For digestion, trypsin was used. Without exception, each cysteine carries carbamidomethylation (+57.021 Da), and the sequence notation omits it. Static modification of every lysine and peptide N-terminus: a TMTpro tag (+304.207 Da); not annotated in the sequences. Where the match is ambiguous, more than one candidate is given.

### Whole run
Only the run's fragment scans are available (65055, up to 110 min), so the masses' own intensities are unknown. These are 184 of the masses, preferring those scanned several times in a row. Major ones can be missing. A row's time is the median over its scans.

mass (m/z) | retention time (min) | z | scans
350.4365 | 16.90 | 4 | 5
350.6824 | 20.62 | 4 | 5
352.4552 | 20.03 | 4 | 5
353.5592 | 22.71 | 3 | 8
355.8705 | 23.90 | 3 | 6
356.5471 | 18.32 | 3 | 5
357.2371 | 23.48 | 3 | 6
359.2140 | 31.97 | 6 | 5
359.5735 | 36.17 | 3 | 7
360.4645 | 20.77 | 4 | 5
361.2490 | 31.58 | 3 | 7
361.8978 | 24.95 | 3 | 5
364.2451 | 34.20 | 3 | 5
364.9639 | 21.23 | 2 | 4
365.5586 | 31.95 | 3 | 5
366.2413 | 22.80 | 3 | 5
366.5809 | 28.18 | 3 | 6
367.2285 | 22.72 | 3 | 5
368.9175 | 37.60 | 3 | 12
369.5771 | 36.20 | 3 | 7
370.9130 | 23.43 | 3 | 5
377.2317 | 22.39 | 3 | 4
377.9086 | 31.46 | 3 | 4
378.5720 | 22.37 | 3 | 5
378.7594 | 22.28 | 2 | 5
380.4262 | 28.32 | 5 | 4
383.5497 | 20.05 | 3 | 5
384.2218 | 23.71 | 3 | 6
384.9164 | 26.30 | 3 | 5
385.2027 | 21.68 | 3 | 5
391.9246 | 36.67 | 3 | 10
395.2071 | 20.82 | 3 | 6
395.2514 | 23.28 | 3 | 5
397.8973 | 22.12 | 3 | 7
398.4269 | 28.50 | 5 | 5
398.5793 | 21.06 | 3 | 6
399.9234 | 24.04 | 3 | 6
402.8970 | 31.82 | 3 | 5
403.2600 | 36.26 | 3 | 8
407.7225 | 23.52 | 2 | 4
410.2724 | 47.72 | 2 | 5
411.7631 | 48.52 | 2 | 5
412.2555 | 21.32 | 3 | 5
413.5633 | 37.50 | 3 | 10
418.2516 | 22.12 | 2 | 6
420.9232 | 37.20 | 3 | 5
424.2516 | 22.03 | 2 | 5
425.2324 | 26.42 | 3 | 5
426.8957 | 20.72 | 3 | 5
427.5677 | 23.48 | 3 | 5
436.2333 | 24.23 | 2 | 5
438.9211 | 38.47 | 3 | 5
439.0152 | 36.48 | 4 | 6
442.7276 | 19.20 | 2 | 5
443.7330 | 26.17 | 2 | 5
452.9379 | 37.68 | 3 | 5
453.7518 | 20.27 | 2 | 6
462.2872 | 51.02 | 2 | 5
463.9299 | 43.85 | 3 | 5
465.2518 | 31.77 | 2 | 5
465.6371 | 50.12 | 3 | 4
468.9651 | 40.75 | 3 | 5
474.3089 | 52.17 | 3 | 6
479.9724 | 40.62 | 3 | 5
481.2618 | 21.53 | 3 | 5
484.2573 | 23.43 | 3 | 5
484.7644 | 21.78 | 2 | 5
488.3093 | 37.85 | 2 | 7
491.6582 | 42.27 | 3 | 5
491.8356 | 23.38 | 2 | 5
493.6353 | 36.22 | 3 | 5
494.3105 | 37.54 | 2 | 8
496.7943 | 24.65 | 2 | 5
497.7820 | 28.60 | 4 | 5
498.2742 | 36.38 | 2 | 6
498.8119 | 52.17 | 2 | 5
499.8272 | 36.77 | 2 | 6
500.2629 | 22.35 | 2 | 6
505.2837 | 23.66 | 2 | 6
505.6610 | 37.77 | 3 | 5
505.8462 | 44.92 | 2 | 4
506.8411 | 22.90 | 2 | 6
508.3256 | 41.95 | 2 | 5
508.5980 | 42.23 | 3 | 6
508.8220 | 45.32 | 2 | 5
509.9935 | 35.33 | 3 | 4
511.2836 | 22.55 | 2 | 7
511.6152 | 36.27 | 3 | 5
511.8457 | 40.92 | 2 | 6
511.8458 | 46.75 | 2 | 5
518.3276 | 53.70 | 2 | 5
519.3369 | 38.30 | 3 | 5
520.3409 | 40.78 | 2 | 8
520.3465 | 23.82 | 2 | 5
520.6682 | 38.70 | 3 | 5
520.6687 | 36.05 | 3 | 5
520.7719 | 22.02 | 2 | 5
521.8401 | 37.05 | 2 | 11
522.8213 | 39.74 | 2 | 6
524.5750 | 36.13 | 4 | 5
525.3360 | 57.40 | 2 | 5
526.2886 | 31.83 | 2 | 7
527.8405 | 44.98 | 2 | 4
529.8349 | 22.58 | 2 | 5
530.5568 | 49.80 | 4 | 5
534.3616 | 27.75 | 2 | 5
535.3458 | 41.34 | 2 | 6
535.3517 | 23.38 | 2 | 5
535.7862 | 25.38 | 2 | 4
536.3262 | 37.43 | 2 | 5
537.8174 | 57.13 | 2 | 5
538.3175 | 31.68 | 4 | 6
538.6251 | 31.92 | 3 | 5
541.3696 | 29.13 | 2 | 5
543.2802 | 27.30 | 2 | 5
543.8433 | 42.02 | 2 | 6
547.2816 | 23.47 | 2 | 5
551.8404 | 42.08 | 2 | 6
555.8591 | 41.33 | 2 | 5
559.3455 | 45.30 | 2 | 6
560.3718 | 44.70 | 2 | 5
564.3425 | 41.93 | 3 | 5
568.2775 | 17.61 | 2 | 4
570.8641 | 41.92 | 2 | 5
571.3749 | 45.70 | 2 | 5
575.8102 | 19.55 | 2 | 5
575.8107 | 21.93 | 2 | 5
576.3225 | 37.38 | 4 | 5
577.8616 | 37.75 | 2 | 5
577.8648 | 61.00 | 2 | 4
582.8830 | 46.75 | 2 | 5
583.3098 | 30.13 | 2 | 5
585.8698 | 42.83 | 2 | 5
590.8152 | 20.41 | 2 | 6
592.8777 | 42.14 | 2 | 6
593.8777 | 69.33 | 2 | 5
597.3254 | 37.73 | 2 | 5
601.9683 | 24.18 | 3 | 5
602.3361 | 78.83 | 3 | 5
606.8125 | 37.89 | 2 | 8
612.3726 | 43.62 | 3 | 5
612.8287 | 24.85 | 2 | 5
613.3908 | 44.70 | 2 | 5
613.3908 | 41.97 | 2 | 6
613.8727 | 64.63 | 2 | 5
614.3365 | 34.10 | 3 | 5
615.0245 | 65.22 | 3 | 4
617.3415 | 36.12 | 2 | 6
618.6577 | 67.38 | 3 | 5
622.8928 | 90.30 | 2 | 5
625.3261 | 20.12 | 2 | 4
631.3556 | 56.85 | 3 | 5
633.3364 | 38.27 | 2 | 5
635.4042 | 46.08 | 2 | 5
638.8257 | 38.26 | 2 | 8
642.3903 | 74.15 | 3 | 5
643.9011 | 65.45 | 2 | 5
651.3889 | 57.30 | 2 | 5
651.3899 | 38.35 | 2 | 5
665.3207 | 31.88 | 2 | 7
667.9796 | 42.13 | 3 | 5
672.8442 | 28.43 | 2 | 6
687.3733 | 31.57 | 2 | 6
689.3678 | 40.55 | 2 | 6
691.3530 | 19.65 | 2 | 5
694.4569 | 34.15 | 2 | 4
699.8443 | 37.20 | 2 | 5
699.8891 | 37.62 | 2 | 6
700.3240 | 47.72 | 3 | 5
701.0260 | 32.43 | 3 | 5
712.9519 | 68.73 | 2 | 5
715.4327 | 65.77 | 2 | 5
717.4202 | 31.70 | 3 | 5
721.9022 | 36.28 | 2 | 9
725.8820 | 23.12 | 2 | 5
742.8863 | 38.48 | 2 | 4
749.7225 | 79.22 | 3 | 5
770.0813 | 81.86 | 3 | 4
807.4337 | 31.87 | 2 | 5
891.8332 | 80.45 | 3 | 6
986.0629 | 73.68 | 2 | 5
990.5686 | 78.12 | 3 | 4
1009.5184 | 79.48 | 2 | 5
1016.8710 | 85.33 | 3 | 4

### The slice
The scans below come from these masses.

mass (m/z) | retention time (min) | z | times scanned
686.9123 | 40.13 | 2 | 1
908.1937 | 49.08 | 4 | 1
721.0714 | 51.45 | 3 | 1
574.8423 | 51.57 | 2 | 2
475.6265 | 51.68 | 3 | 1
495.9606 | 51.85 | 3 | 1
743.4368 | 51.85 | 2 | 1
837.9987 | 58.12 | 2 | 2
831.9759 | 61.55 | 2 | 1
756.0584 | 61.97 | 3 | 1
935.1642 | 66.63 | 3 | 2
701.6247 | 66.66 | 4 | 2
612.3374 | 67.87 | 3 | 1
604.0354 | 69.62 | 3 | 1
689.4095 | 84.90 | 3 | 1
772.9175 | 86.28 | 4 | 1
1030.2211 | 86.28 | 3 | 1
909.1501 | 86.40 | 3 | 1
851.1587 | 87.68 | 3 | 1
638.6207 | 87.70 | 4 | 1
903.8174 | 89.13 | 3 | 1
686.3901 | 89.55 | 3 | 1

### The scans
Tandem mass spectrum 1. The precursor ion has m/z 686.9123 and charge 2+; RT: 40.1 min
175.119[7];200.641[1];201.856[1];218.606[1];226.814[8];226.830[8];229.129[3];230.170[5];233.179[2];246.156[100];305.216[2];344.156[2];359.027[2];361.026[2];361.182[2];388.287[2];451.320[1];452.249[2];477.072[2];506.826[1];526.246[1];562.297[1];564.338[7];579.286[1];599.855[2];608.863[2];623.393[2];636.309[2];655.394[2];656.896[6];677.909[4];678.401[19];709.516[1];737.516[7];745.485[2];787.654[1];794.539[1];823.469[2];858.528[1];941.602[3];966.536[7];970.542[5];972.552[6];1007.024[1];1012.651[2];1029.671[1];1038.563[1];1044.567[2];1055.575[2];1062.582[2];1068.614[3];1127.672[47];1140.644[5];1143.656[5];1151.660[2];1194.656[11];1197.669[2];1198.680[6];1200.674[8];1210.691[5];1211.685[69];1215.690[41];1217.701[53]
Peptide matches: {"KGFADAR": "confident"}
Peak annotations:
175.119 y1
246.156 y2
361.182 y3
579.286 y5
636.309 y6
737.516 b1
794.539 b2
941.602 b3
1012.651 b4
506.826 b4^2
1127.672 b5
564.338 b5^2
599.855 b6^2
229.129 y2-17
344.156 y3-17
709.516 a1
677.909 precursor-18^2
678.401 precursor-17^2
305.216 whole tag

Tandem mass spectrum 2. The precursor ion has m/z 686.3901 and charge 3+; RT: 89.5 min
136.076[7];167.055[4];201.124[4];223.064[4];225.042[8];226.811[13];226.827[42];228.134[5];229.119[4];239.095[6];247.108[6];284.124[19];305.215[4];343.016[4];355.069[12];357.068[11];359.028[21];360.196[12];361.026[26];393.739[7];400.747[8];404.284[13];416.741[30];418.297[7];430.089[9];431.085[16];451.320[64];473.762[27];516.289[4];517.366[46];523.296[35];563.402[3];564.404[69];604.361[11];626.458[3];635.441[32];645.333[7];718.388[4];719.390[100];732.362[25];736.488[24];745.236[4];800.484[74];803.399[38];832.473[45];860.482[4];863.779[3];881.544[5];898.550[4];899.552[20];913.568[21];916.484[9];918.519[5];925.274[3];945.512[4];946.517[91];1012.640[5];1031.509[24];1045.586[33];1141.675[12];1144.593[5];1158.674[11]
Peptide matches: {"VLPADLLDIASENNLR": "confident"}
Peak annotations:
516.289 y4
645.333 y5
732.362 y6
803.399 y7
916.484 y8
1031.509 y9
1144.593 y10
404.284 b1
517.366 b2
800.484 b5
913.568 b6
1141.675 b8
284.124 internal-PAD
305.215 whole tag
Further peaks fit a co-eluting peptide: LADDINVLYTAIK [z=3] - y1 451.320, y2 564.404, b3 604.361, y3 635.441, b4 719.390, y4 736.488, b5 832.473, y5 899.552, b6 946.517, y6 1012.640, b7 1045.586, b8 1158.674

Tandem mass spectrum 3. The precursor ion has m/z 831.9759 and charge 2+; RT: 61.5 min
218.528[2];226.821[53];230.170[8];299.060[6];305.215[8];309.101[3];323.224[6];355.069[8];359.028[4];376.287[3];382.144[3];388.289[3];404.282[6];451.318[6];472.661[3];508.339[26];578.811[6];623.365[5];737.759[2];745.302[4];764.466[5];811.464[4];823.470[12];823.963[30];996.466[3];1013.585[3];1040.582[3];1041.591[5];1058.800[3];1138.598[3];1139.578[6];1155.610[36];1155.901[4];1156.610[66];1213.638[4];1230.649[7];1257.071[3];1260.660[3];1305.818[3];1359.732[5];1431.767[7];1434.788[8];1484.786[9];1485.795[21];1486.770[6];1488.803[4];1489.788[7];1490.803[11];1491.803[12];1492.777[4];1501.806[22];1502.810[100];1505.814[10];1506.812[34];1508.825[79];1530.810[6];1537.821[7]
Peptide matches: {"VGFRFEDGK": "probable"}
Peak annotations:
451.318 y1
508.339 y2
623.365 y3
404.282 b1
764.466 b4
1040.582 b6
1155.610 b7
376.287 a1
305.215 whole tag

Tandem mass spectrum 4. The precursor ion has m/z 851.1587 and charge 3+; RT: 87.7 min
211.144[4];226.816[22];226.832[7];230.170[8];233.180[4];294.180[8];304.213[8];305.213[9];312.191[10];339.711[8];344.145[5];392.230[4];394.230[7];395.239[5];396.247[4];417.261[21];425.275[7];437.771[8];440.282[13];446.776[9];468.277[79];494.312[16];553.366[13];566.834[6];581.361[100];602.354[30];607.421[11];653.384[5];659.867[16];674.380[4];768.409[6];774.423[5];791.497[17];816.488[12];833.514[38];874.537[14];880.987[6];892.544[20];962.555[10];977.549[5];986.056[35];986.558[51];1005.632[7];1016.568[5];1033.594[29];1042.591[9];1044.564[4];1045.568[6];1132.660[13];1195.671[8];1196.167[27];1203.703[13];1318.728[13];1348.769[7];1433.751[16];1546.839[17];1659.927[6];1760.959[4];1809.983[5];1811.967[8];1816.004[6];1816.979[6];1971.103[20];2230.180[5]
Peptide matches: {"YIPLTILDDAVAEPEKR": "confident"}
Peak annotations:
607.421 y2
304.213 y2^2
833.514 y4
417.261 y4^2
962.555 y5
1033.594 y6
1132.660 y7
566.834 y7^2
1203.703 y8
602.354 y8^2
1318.728 y9
659.867 y9^2
1433.751 y10
1546.839 y11
1659.927 y12
1760.959 y13
880.987 y13^2
1971.103 y15
986.056 y15^2
1042.591 y16^2
468.277 b1
581.361 b2
791.497 b4
892.544 b5
1005.632 b6
1348.769 b9
1816.004 b14
816.488 y4-17
1016.568 y6-17
977.549 y15-17^2
874.537 b5-18
440.282 a1
553.366 a2
211.144 internal-IP
294.180 internal-PLT-18
312.191 internal-PLT
344.145 internal-LDD
425.275 internal-IPLT
653.384 internal-PLTILD
305.213 whole tag
986.558 y15^2 M+1

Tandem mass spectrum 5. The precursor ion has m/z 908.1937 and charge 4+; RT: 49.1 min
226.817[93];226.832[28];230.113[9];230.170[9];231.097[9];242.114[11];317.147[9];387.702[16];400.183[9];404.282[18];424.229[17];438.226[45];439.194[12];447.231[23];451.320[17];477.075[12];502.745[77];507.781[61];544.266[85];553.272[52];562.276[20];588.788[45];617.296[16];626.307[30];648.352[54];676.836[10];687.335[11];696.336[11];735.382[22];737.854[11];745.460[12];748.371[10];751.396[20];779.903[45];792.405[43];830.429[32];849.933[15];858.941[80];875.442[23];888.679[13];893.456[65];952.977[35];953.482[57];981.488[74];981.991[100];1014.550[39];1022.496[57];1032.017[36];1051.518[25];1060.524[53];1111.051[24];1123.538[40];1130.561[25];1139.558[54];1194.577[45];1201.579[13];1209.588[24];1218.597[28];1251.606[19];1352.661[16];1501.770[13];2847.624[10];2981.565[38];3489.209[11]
Peptide matches: {"VEDSGTETAGTGTGTGSTGTGGTTIDYRDEK": "confident"}
Peak annotations:
451.320 y1
1014.550 y5
507.781 y5^2
1501.770 y10
751.396 y10^2
779.903 y11^2
830.429 y12^2
858.941 y13^2
952.977 y15^2
981.488 y16^2
1032.017 y17^2
1060.524 y18^2
1111.051 y19^2
1139.558 y20^2
1218.597 y22^2
404.282 b1
648.352 b3
735.382 b4
792.405 b5
893.456 b6
1022.496 b7
1123.538 b8
1194.577 b9
1251.606 b10
1352.661 b11
849.933 y13-18^2
1051.518 y18-18^2
1130.561 y20-18^2
1209.588 y22-18^2
875.442 b6-18
230.113 internal-TAG
231.097 internal-TE
317.147 internal-GTGT
953.482 y15^2 M+1
981.991 y16^2 M+1

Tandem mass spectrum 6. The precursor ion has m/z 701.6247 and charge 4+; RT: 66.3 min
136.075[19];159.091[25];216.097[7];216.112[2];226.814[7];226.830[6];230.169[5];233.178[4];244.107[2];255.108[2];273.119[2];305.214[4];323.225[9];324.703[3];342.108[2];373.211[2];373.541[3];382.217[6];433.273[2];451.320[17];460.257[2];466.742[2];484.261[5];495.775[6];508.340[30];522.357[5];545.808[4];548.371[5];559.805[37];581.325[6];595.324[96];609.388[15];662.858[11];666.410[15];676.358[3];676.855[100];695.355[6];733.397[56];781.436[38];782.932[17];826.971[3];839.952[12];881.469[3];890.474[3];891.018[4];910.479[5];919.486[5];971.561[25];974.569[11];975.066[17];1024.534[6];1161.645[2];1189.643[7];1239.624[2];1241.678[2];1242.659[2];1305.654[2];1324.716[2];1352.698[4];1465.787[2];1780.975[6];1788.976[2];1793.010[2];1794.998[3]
Peptide matches: {"RMQAAGAQAYLVNTGWN(+0.98)GTGK": "confident"}
Peak annotations:
451.320 y1
508.340 y2
609.388 y3
666.410 y4
781.436 y5
484.261 y6^2
1024.534 y7
1239.624 y9
460.257 b6^2
495.775 b7^2
559.805 b8^2
1189.643 b9
595.324 b9^2
1352.698 b10
676.855 b10^2
1465.787 b11
733.397 b11^2
782.932 b12^2
839.952 b13^2
890.474 b14^2
324.703 y4-18^2
382.217 y5-18^2
881.469 b14-18^2
910.479 b15-17^2
1161.645 a9
1324.716 a10
216.097 internal-NT
216.112 internal-GW-28
244.107 internal-GW
255.108 internal-NTG-18
273.119 internal-NTG
136.075 Imm-Y
159.091 Imm-W
305.214 whole tag

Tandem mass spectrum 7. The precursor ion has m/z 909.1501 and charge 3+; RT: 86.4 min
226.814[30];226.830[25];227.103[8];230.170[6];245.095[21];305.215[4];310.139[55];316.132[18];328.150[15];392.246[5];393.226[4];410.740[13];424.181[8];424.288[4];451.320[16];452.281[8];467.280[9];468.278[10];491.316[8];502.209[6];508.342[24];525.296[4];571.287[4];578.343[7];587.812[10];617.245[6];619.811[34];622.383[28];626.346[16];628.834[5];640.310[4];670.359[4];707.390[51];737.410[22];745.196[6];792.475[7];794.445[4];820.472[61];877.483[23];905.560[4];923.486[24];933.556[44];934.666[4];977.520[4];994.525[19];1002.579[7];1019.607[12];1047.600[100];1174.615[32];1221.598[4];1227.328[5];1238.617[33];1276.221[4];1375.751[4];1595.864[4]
Peptide matches: {"SVSELLNPETLPM(+15.99)AWDNGK": "confident"}
Peak annotations:
451.320 y1
508.342 y2
622.383 y3
737.410 y4
923.486 y5
994.525 y6
571.287 y7^2
1238.617 y8
619.811 y8^2
392.246 b1
491.316 b2
578.343 b3
707.390 b4
820.472 b5
933.556 b6
1047.600 b7
1174.615 y8-64
1221.598 y8-17
587.812 y8-64^2
792.475 a5
905.560 a6
1019.607 a7
227.103 internal-PE
245.095 internal-PM(+15.99)
310.139 internal-PET-18
316.132 internal-PM(+15.99)A
328.150 internal-PET
502.209 internal-PM(+15.99)AW
305.215 whole tag

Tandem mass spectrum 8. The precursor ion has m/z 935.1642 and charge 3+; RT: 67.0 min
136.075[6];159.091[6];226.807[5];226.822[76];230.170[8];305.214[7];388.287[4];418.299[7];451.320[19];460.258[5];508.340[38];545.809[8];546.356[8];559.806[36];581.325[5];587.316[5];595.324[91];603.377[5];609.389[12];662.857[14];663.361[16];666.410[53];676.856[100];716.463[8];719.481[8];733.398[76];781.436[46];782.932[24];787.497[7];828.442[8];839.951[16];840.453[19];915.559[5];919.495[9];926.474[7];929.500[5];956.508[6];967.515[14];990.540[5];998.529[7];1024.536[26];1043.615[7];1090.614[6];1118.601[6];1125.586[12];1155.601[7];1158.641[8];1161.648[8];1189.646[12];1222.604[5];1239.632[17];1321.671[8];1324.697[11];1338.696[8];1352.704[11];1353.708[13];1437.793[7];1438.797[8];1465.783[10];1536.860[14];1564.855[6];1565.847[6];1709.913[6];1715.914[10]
The same neutral mass as scan 6, in a different charge state. The peaks in common include scan 6's b13^2, y1, y2, y3, y4, y5, y7 and y9.
Peptide matches: {"RMQAAGAQAYLVNTGWN(+0.98)GTGK": "confident"}
Peak annotations:
451.320 y1
508.340 y2
609.389 y3
666.410 y4
781.436 y5
967.515 y6
1024.536 y7
1125.586 y8
1239.632 y9
1338.696 y10
460.258 b6^2
990.540 b7
1118.601 b8
559.806 b8^2
1189.646 b9
595.324 b9^2
1352.704 b10
676.856 b10^2
1465.783 b11
733.398 b11^2
1564.855 b12
782.932 b12^2
839.951 b13^2
1222.604 y9-17
1321.671 y10-17
1090.614 a8
1161.648 a9
1437.793 a11
1536.860 a12
136.075 Imm-Y
159.091 Imm-W
305.214 whole tag
840.453 b13^2 M+1
1353.708 b10 M+1
1438.797 a11 M+1
1565.847 b12 M+1

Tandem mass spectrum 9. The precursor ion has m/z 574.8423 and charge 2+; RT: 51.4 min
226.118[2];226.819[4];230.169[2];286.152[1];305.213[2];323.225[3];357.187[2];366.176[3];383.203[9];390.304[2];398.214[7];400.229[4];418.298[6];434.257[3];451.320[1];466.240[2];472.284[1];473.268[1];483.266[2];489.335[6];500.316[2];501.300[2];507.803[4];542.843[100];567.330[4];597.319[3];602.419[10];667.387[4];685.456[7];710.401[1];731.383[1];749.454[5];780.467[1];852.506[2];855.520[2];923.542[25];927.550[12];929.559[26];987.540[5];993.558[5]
Peptide matches: {"LALM(+15.99)PQR": "confident"}
Peak annotations:
400.229 y3
731.383 y6
418.298 b1
489.335 b2
602.419 b3
749.454 b4
286.152 y2-17
383.203 y3-17
483.266 y4-64
667.387 y6-64
685.456 b4-64
390.304 a1
542.843 precursor-64^2
305.213 whole tag

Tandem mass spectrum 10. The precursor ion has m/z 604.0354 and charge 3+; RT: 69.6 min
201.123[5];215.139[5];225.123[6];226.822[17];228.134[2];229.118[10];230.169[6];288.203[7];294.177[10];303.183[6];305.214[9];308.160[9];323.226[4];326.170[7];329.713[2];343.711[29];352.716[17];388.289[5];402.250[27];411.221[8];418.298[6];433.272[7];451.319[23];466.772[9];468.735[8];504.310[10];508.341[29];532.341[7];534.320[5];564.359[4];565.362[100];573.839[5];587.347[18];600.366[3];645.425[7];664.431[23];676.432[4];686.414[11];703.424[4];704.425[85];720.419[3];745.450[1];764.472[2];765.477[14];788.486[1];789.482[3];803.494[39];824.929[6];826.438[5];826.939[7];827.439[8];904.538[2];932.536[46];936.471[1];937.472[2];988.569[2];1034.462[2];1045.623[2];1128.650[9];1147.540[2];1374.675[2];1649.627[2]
Peptide matches: {"QATVVELTVGGK": "confident"}
Peak annotations:
451.319 y1
508.341 y2
565.362 y3
664.431 y4
765.477 y5
433.272 b1
504.310 b2
704.425 b4
803.494 b5
932.536 b6
1045.623 b7
587.347 b3-18
686.414 b4-18
1128.650 b8-18
676.432 a4
904.538 a6
201.123 internal-TV
215.139 internal-LT
229.118 internal-VE
305.214 whole tag

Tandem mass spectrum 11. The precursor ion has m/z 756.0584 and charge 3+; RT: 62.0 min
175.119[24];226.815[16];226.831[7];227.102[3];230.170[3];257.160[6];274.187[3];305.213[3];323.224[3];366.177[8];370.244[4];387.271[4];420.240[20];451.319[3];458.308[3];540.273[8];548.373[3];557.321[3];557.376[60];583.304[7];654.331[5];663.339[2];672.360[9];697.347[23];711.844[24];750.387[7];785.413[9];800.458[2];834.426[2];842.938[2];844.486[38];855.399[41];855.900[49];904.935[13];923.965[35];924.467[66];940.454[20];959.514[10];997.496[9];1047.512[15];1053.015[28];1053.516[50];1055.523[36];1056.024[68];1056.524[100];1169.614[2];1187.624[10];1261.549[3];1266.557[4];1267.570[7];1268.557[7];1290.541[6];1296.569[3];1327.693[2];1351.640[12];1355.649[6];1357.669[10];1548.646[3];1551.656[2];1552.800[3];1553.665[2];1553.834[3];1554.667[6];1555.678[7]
Peptide matches: {"DYNPERVEDTADVALVR": "confident"}
Peak annotations:
175.119 y1
274.187 y2
387.271 y3
458.308 y4
557.376 y5
844.486 y8
959.514 y9
1187.624 y11
672.360 y12^2
785.413 y14^2
923.965 y16^2
420.240 b1
583.304 b2
697.347 b3
540.273 b6^2
654.331 b8^2
711.844 b9^2
855.399 b12^2
904.935 b13^2
940.454 b14^2
257.160 y2-17
370.244 y3-17
1169.614 y11-18
1552.800 y14-17
750.387 precursor-17^3
227.102 internal-PE
305.213 whole tag
855.900 b12^2 M+1
924.467 y16^2 M+1

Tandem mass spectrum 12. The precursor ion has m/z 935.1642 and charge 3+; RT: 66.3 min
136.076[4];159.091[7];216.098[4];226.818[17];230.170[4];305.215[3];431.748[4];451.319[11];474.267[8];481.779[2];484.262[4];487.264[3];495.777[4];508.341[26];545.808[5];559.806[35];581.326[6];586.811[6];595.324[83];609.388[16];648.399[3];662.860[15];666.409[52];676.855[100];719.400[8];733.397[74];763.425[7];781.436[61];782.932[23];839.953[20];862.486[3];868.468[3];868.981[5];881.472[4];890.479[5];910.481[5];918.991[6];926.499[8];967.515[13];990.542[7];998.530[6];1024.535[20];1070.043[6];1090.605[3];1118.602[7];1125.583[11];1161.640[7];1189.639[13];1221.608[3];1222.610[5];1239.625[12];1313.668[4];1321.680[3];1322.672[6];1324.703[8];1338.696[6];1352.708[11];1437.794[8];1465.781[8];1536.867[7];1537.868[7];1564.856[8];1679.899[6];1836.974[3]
Same precursor as scan 8. The peaks in common include scan 8's y3, y4, y5, y6, y7, y8, y9 and y10.
Peptide matches: {"RMQAAGAQAYLVNTGWN(+0.98)GTGK": "confident"}
Peak annotations:
451.319 y1
508.341 y2
609.388 y3
666.409 y4
781.436 y5
967.515 y6
484.262 y6^2
1024.535 y7
1125.583 y8
1239.625 y9
1338.696 y10
862.486 b5
431.748 b5^2
990.542 b7
495.777 b7^2
1118.602 b8
559.806 b8^2
1189.639 b9
595.324 b9^2
1352.708 b10
676.855 b10^2
1465.781 b11
733.397 b11^2
1564.856 b12
782.932 b12^2
839.953 b13^2
890.479 b14^2
1836.974 b15
918.991 b15^2
648.399 y4-18
763.425 y5-18
1221.608 y9-18
1222.610 y9-17
1321.680 y10-17
487.264 b7-17^2
586.811 b9-17^2
881.472 b14-18^2
910.481 b15-17^2
1090.605 a8
1161.640 a9
1324.703 a10
1437.794 a11
1536.867 a12
216.098 internal-NT
136.076 Imm-Y
159.091 Imm-W
305.215 whole tag
1537.868 a12 M+1

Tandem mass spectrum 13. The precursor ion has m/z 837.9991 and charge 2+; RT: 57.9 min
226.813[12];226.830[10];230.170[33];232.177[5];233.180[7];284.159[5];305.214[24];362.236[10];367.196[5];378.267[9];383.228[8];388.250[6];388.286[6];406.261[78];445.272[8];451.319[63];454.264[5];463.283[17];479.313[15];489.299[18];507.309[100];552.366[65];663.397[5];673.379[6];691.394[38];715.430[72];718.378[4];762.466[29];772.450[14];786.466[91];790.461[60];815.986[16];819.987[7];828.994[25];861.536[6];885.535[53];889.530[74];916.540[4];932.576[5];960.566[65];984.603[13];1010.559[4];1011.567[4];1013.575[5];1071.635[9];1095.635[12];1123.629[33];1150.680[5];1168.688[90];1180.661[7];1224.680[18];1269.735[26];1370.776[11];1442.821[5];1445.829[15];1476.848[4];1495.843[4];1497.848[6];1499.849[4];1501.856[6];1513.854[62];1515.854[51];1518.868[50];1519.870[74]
Peptide matches: {"TTPSVVAYTK": "confident"}
Peak annotations:
451.319 y1
552.366 y2
715.430 y3
786.466 y4
885.535 y5
984.603 y6
1071.635 y7
1168.688 y8
1269.735 y9
406.261 b1
507.309 b2
691.394 b4
790.461 b5
889.530 b6
960.566 b7
1123.629 b8
1224.680 b9
1150.680 y8-18
489.299 b2-18
673.379 b4-18
772.450 b5-18
378.267 a1
479.313 a2
663.397 a4
762.466 a5
861.536 a6
932.576 a7
1095.635 a8
828.994 precursor-18^2
284.159 internal-PSV
383.228 internal-PSVV
454.264 internal-PSVVA
305.214 whole tag

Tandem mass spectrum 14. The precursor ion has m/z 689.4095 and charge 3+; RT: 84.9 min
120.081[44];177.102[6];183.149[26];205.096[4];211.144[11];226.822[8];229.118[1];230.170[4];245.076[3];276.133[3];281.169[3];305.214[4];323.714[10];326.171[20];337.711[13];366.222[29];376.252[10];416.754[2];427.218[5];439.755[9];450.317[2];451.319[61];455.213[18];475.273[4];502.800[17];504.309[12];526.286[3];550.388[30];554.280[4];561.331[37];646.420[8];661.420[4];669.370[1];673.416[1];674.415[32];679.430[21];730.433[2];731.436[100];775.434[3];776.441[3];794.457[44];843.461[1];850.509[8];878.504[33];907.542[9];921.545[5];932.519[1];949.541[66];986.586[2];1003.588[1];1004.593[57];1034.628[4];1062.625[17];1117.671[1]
Peptide matches: {"AQGIGFAIPIDEVK": "confident"}
Peak annotations:
451.319 y1
550.388 y2
679.430 y3
794.457 y4
907.542 y5
1004.593 y6
502.800 y6^2
1117.671 y7
376.252 b1
504.309 b2
561.331 b3
674.415 b4
731.436 b5
878.504 b6
949.541 b7
1062.625 b8
661.420 y3-18
776.441 y4-18
986.586 y6-18
932.519 b7-17
646.420 a4
850.509 a6
921.545 a7
1034.628 a8
177.102 internal-GF-28
183.149 internal-IP-28
205.096 internal-GF
211.144 internal-IP
229.118 internal-ID
245.076 internal-DE
276.133 internal-GFA
326.171 internal-PID
455.213 internal-PIDE
554.280 internal-PIDEV
120.081 Imm-F
305.214 whole tag

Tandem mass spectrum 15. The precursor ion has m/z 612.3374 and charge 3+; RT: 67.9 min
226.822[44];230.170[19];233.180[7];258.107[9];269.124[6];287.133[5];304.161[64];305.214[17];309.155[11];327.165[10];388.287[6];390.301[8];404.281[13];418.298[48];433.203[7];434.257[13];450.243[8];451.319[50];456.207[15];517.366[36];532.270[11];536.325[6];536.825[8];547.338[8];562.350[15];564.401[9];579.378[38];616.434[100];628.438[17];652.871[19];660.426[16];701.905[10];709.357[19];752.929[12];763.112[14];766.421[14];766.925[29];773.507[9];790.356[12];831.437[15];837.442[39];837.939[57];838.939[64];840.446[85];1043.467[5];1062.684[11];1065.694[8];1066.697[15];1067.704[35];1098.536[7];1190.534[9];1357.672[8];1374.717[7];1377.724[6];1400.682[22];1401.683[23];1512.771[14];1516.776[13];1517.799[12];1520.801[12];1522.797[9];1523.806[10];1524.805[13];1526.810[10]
Peptide matches: {"LPLFNREEVEER": "probable"}
Peak annotations:
304.161 y2
433.203 y3
532.270 y4
790.356 y6
709.357 y11^2
418.298 b1
628.438 b3
701.905 b9^2
766.421 b10^2
287.133 y2-17
1043.467 y8-17
1190.534 y9-17
1400.682 y11-17
390.301 a1
305.214 whole tag
1401.683 y11-17 M+1

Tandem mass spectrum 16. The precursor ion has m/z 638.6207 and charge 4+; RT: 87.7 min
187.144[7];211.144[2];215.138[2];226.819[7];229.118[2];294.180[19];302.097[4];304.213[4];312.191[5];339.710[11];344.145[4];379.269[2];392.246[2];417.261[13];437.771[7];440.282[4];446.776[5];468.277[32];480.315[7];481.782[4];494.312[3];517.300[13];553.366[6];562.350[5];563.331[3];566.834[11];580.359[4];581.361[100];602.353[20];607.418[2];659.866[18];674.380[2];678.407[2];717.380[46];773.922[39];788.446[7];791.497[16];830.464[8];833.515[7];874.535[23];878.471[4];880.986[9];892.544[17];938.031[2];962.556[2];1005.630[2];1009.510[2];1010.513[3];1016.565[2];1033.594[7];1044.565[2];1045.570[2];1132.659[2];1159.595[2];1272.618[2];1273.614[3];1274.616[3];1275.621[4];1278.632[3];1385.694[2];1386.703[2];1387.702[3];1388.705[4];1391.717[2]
The same neutral mass as scan 4, at another charge and at about the same time. The peaks in common include scan 4's y4^2, y5, y6, y7, y7^2, y8^2, y9^2 and y13^2.
Peptide matches: {"YIPLTILDDAVAEPEKR": "confident"}
Peak annotations:
607.418 y2
304.213 y2^2
833.515 y4
417.261 y4^2
962.556 y5
481.782 y5^2
1033.594 y6
517.300 y6^2
1132.659 y7
566.834 y7^2
602.353 y8^2
659.866 y9^2
717.380 y10^2
773.922 y11^2
830.464 y12^2
880.986 y13^2
468.277 b1
581.361 b2
678.407 b3
791.497 b4
892.544 b5
1005.630 b6
1016.565 y6-17
874.535 b5-18
440.282 a1
553.366 a2
187.144 internal-LT-28
211.144 internal-IP
215.138 internal-LT
229.118 internal-LD
294.180 internal-PLT-18
302.097 internal-DDA
312.191 internal-PLT
344.145 internal-LDD
562.350 internal-EK
788.446 internal-EPEK

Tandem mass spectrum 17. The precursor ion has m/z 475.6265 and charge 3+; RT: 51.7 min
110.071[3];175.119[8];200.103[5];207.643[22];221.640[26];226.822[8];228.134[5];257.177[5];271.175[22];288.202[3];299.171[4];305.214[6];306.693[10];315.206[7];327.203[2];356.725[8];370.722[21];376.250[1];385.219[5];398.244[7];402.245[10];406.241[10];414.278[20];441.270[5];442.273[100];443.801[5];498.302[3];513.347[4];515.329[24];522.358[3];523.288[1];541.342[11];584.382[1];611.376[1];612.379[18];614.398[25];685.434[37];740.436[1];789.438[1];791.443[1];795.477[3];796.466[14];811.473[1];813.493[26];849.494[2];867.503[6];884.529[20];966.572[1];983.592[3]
Peptide matches: {"HVAQAVINIR": "confident"}
Peak annotations:
175.119 y1
288.202 y2
402.245 y3
515.329 y4
614.398 y5
685.434 y6
813.493 y7
884.529 y8
983.592 y9
442.273 b1
221.640 b1^2
541.342 b2
271.175 b2^2
612.379 b3
306.693 b3^2
740.436 b4
370.722 b4^2
811.473 b5
406.241 b5^2
385.219 y3-17
498.302 y4-17
796.466 y7-17
867.503 y8-17
966.572 y9-17
414.278 a1
513.347 a2
584.382 a3
200.103 internal-AQ
228.134 internal-IN
299.171 internal-VAQ
327.203 internal-VIN
110.071 Imm-H
305.214 whole tag

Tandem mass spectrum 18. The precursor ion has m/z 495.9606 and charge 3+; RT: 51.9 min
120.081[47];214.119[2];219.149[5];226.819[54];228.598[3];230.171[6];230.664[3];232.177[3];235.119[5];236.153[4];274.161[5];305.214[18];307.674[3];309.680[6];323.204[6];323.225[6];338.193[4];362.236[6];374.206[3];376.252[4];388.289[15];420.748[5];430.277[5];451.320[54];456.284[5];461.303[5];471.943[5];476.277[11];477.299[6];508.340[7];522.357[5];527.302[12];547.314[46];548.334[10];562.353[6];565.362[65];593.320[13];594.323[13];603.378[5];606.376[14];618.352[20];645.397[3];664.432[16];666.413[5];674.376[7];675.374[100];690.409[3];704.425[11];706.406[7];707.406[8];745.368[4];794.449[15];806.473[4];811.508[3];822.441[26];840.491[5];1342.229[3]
Peptide matches: {"GGGAAGFVNK": "confident"}
Peak annotations:
451.320 y1
565.362 y2
664.432 y3
362.236 b1
476.277 b3
547.314 b4
618.352 b5
675.374 b6
822.441 b7
548.334 y2-17
794.449 a7
214.119 internal-VN
120.081 Imm-F
305.214 whole tag

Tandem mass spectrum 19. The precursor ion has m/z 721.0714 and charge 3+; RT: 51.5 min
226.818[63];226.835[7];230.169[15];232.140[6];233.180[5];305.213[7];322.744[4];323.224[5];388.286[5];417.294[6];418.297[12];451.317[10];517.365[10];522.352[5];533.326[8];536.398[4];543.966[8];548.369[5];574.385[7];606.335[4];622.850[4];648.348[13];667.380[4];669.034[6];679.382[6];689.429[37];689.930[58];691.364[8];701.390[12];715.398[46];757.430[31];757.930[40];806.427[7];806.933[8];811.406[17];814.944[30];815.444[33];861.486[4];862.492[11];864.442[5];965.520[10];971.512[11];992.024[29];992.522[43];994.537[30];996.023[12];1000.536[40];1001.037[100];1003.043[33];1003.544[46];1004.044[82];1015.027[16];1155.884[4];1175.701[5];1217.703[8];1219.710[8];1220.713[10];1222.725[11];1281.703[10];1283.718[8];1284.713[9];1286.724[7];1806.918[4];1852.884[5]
Peptide matches: {"LDDKNRPTFAYGR": "probable"}
Peak annotations:
232.140 y2
811.406 y7
757.430 y10^2
814.944 y11^2
418.297 b1
533.326 b2
648.348 b3
806.427 y11-17^2
667.380 b6-17^2
715.398 precursor-17^3
305.213 whole tag
757.930 y10^2 M+1
806.933 y11-17^2 M+1
815.444 y11^2 M+1

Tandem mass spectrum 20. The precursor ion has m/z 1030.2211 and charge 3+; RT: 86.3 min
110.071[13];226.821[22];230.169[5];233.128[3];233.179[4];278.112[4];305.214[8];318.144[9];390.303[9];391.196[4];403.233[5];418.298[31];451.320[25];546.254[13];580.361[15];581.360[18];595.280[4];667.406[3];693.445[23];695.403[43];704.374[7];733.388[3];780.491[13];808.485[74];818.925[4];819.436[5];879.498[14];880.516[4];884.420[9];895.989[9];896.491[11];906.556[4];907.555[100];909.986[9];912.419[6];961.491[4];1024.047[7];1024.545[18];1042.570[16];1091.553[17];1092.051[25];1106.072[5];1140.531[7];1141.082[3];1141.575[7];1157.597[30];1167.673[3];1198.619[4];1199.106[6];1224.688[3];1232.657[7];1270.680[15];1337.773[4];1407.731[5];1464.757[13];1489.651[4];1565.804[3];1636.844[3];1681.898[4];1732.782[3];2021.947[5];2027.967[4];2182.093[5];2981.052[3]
Peptide matches: {"LYNIVPYGIDATGHIDYADLEK": "confident"}
Peak annotations:
451.320 y1
580.361 y2
693.445 y3
879.498 y5
1042.570 y6
1157.597 y7
1270.680 y8
1407.731 y9
704.374 y9^2
1464.757 y10
1565.804 y11
1636.844 y12
818.925 y12^2
961.491 y15^2
2182.093 y17
1091.553 y17^2
418.298 b1
581.360 b2
695.403 b3
808.485 b4
907.555 b5
1167.673 b7
1224.688 b8
1337.773 b9
1681.898 b13
909.986 b14^2
1024.047 b16^2
1141.082 b18^2
390.303 a1
667.406 a3
780.491 a4
1024.545 precursor-17^3
278.112 internal-YN
318.144 internal-PYG
391.196 internal-YNI
546.254 internal-PYGID
110.071 Imm-H
305.214 whole tag
1092.051 y17^2 M+1
1141.575 b18^2 M+1

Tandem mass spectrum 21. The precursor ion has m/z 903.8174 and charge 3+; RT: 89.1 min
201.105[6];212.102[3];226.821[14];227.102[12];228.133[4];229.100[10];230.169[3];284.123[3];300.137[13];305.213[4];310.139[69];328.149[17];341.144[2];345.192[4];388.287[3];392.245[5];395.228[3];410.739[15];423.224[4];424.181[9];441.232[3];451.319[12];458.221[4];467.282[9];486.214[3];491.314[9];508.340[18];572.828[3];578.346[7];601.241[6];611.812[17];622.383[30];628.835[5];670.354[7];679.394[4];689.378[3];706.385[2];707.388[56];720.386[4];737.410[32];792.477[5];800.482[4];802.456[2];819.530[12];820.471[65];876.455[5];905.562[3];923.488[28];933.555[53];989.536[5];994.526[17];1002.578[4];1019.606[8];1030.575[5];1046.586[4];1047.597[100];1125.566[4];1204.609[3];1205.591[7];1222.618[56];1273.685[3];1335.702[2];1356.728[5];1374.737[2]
Relative to scan 7, this peptide measures about 16.00 Da lighter. Shared peaks include scan 7's b6, b7, y1, y2, y3, y4, y5 and y6. Moved by the same mass, divided by the ion's charge: scan 7's y8 to 1222.618, y8^2 to 611.812.
Peptide matches: {"SVSELLNPETLPMAWDNGK": "confident"}
Peak annotations:
451.319 y1
508.340 y2
622.383 y3
737.410 y4
923.488 y5
994.526 y6
1125.566 y7
1222.618 y8
611.812 y8^2
1335.702 y9
392.245 b1
491.314 b2
578.346 b3
707.388 b4
820.471 b5
933.555 b6
1047.597 b7
1273.685 b9
1374.737 b10
720.386 y4-17
1204.609 y8-18
1205.591 y8-17
689.378 b4-18
802.456 b5-18
1030.575 b7-17
1356.728 b10-18
679.394 a4
792.477 a5
905.562 a6
1019.606 a7
201.105 internal-PM-28
212.102 internal-NP
227.102 internal-PE
228.133 internal-LN
229.100 internal-PM
300.137 internal-PMA
310.139 internal-PET-18
328.149 internal-PET
341.144 internal-NPE
441.232 internal-PETL
486.214 internal-PMAW
601.241 internal-PMAWD
305.213 whole tag

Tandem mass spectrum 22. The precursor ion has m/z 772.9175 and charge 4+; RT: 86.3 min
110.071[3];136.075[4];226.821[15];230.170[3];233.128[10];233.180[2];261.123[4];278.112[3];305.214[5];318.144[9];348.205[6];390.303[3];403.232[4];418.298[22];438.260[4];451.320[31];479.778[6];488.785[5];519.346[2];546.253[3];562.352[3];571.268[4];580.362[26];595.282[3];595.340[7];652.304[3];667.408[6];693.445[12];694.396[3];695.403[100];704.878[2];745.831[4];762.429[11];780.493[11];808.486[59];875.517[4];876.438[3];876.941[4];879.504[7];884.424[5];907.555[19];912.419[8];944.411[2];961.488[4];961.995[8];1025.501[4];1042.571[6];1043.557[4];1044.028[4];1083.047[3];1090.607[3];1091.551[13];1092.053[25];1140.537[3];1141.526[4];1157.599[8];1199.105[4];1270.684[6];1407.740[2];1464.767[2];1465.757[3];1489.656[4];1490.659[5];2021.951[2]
The same neutral mass as scan 20, at another charge and at about the same time. The peaks in common include scan 20's y5, y6, y7, y8, y9, y10, y15^2 and y17^2.
Peptide matches: {"LYNIVPYGIDATGHIDYADLEK": "probable"}
Peak annotations:
451.320 y1
580.362 y2
693.445 y3
879.504 y5
1042.571 y6
1157.599 y7
1270.684 y8
1407.740 y9
1464.767 y10
876.438 y13^2
961.488 y15^2
1091.551 y17^2
418.298 b1
695.403 b3
808.486 b4
907.555 b5
562.352 y2-18
1083.047 y17-17^2
390.303 a1
667.408 a3
780.493 a4
233.128 internal-PY-28
261.123 internal-PY
278.112 internal-YN
318.144 internal-PYG
546.253 internal-PYGID
110.071 Imm-H
136.075 Imm-Y
305.214 whole tag
876.941 y13^2 M+1
961.995 y15^2 M+1
1092.053 y17^2 M+1

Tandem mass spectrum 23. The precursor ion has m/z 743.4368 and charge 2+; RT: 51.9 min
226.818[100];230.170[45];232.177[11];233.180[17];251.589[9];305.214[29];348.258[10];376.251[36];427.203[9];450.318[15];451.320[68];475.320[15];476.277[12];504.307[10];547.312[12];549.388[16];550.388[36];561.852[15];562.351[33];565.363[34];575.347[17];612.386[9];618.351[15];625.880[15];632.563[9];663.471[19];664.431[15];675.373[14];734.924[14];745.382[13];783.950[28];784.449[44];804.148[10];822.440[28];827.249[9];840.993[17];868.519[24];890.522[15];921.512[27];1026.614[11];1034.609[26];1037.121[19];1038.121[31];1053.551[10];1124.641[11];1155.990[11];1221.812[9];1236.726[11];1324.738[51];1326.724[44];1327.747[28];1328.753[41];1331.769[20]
The same neutral mass as scan 18, in a different charge state and at about the same time. Shared peaks include scan 18's b3, b4, b5, b6, b7, y1, y2 and y3.
Peptide matches: {"GGGAAGFVNK": "confident"}
Peak annotations:
451.320 y1
565.363 y2
664.431 y3
868.519 y5
1124.641 y9
476.277 b3
547.312 b4
618.351 b5
675.373 b6
822.440 b7
921.512 b8
734.924 precursor-17^2
305.214 whole tag

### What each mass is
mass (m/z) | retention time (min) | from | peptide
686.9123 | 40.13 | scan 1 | KGFADAR
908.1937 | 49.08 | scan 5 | VEDSGTETAGTGTGTGSTGTGGTTIDYRDEK
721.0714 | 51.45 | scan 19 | LDDKNRPTFAYGR
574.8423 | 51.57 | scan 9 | LALM(+15.99)PQR
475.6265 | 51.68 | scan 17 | HVAQAVINIR
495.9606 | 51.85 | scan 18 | GGGAAGFVNK
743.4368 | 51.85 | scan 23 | GGGAAGFVNK
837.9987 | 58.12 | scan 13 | TTPSVVAYTK
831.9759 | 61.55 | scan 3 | VGFRFEDGK
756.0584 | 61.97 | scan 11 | DYNPERVEDTADVALVR
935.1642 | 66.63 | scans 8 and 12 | RMQAAGAQAYLVNTGWN(+0.98)GTGK
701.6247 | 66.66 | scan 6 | RMQAAGAQAYLVNTGWN(+0.98)GTGK
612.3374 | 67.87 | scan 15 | LPLFNREEVEER
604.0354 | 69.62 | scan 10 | QATVVELTVGGK
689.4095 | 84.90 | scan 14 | AQGIGFAIPIDEVK
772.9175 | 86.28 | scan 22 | LYNIVPYGIDATGHIDYADLEK
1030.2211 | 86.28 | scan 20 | LYNIVPYGIDATGHIDYADLEK
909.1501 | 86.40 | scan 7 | SVSELLNPETLPM(+15.99)AWDNGK
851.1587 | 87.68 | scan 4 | YIPLTILDDAVAEPEKR
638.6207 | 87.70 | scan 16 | YIPLTILDDAVAEPEKR
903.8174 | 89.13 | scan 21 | SVSELLNPETLPMAWDNGK
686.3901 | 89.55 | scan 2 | VLPADLLDIASENNLR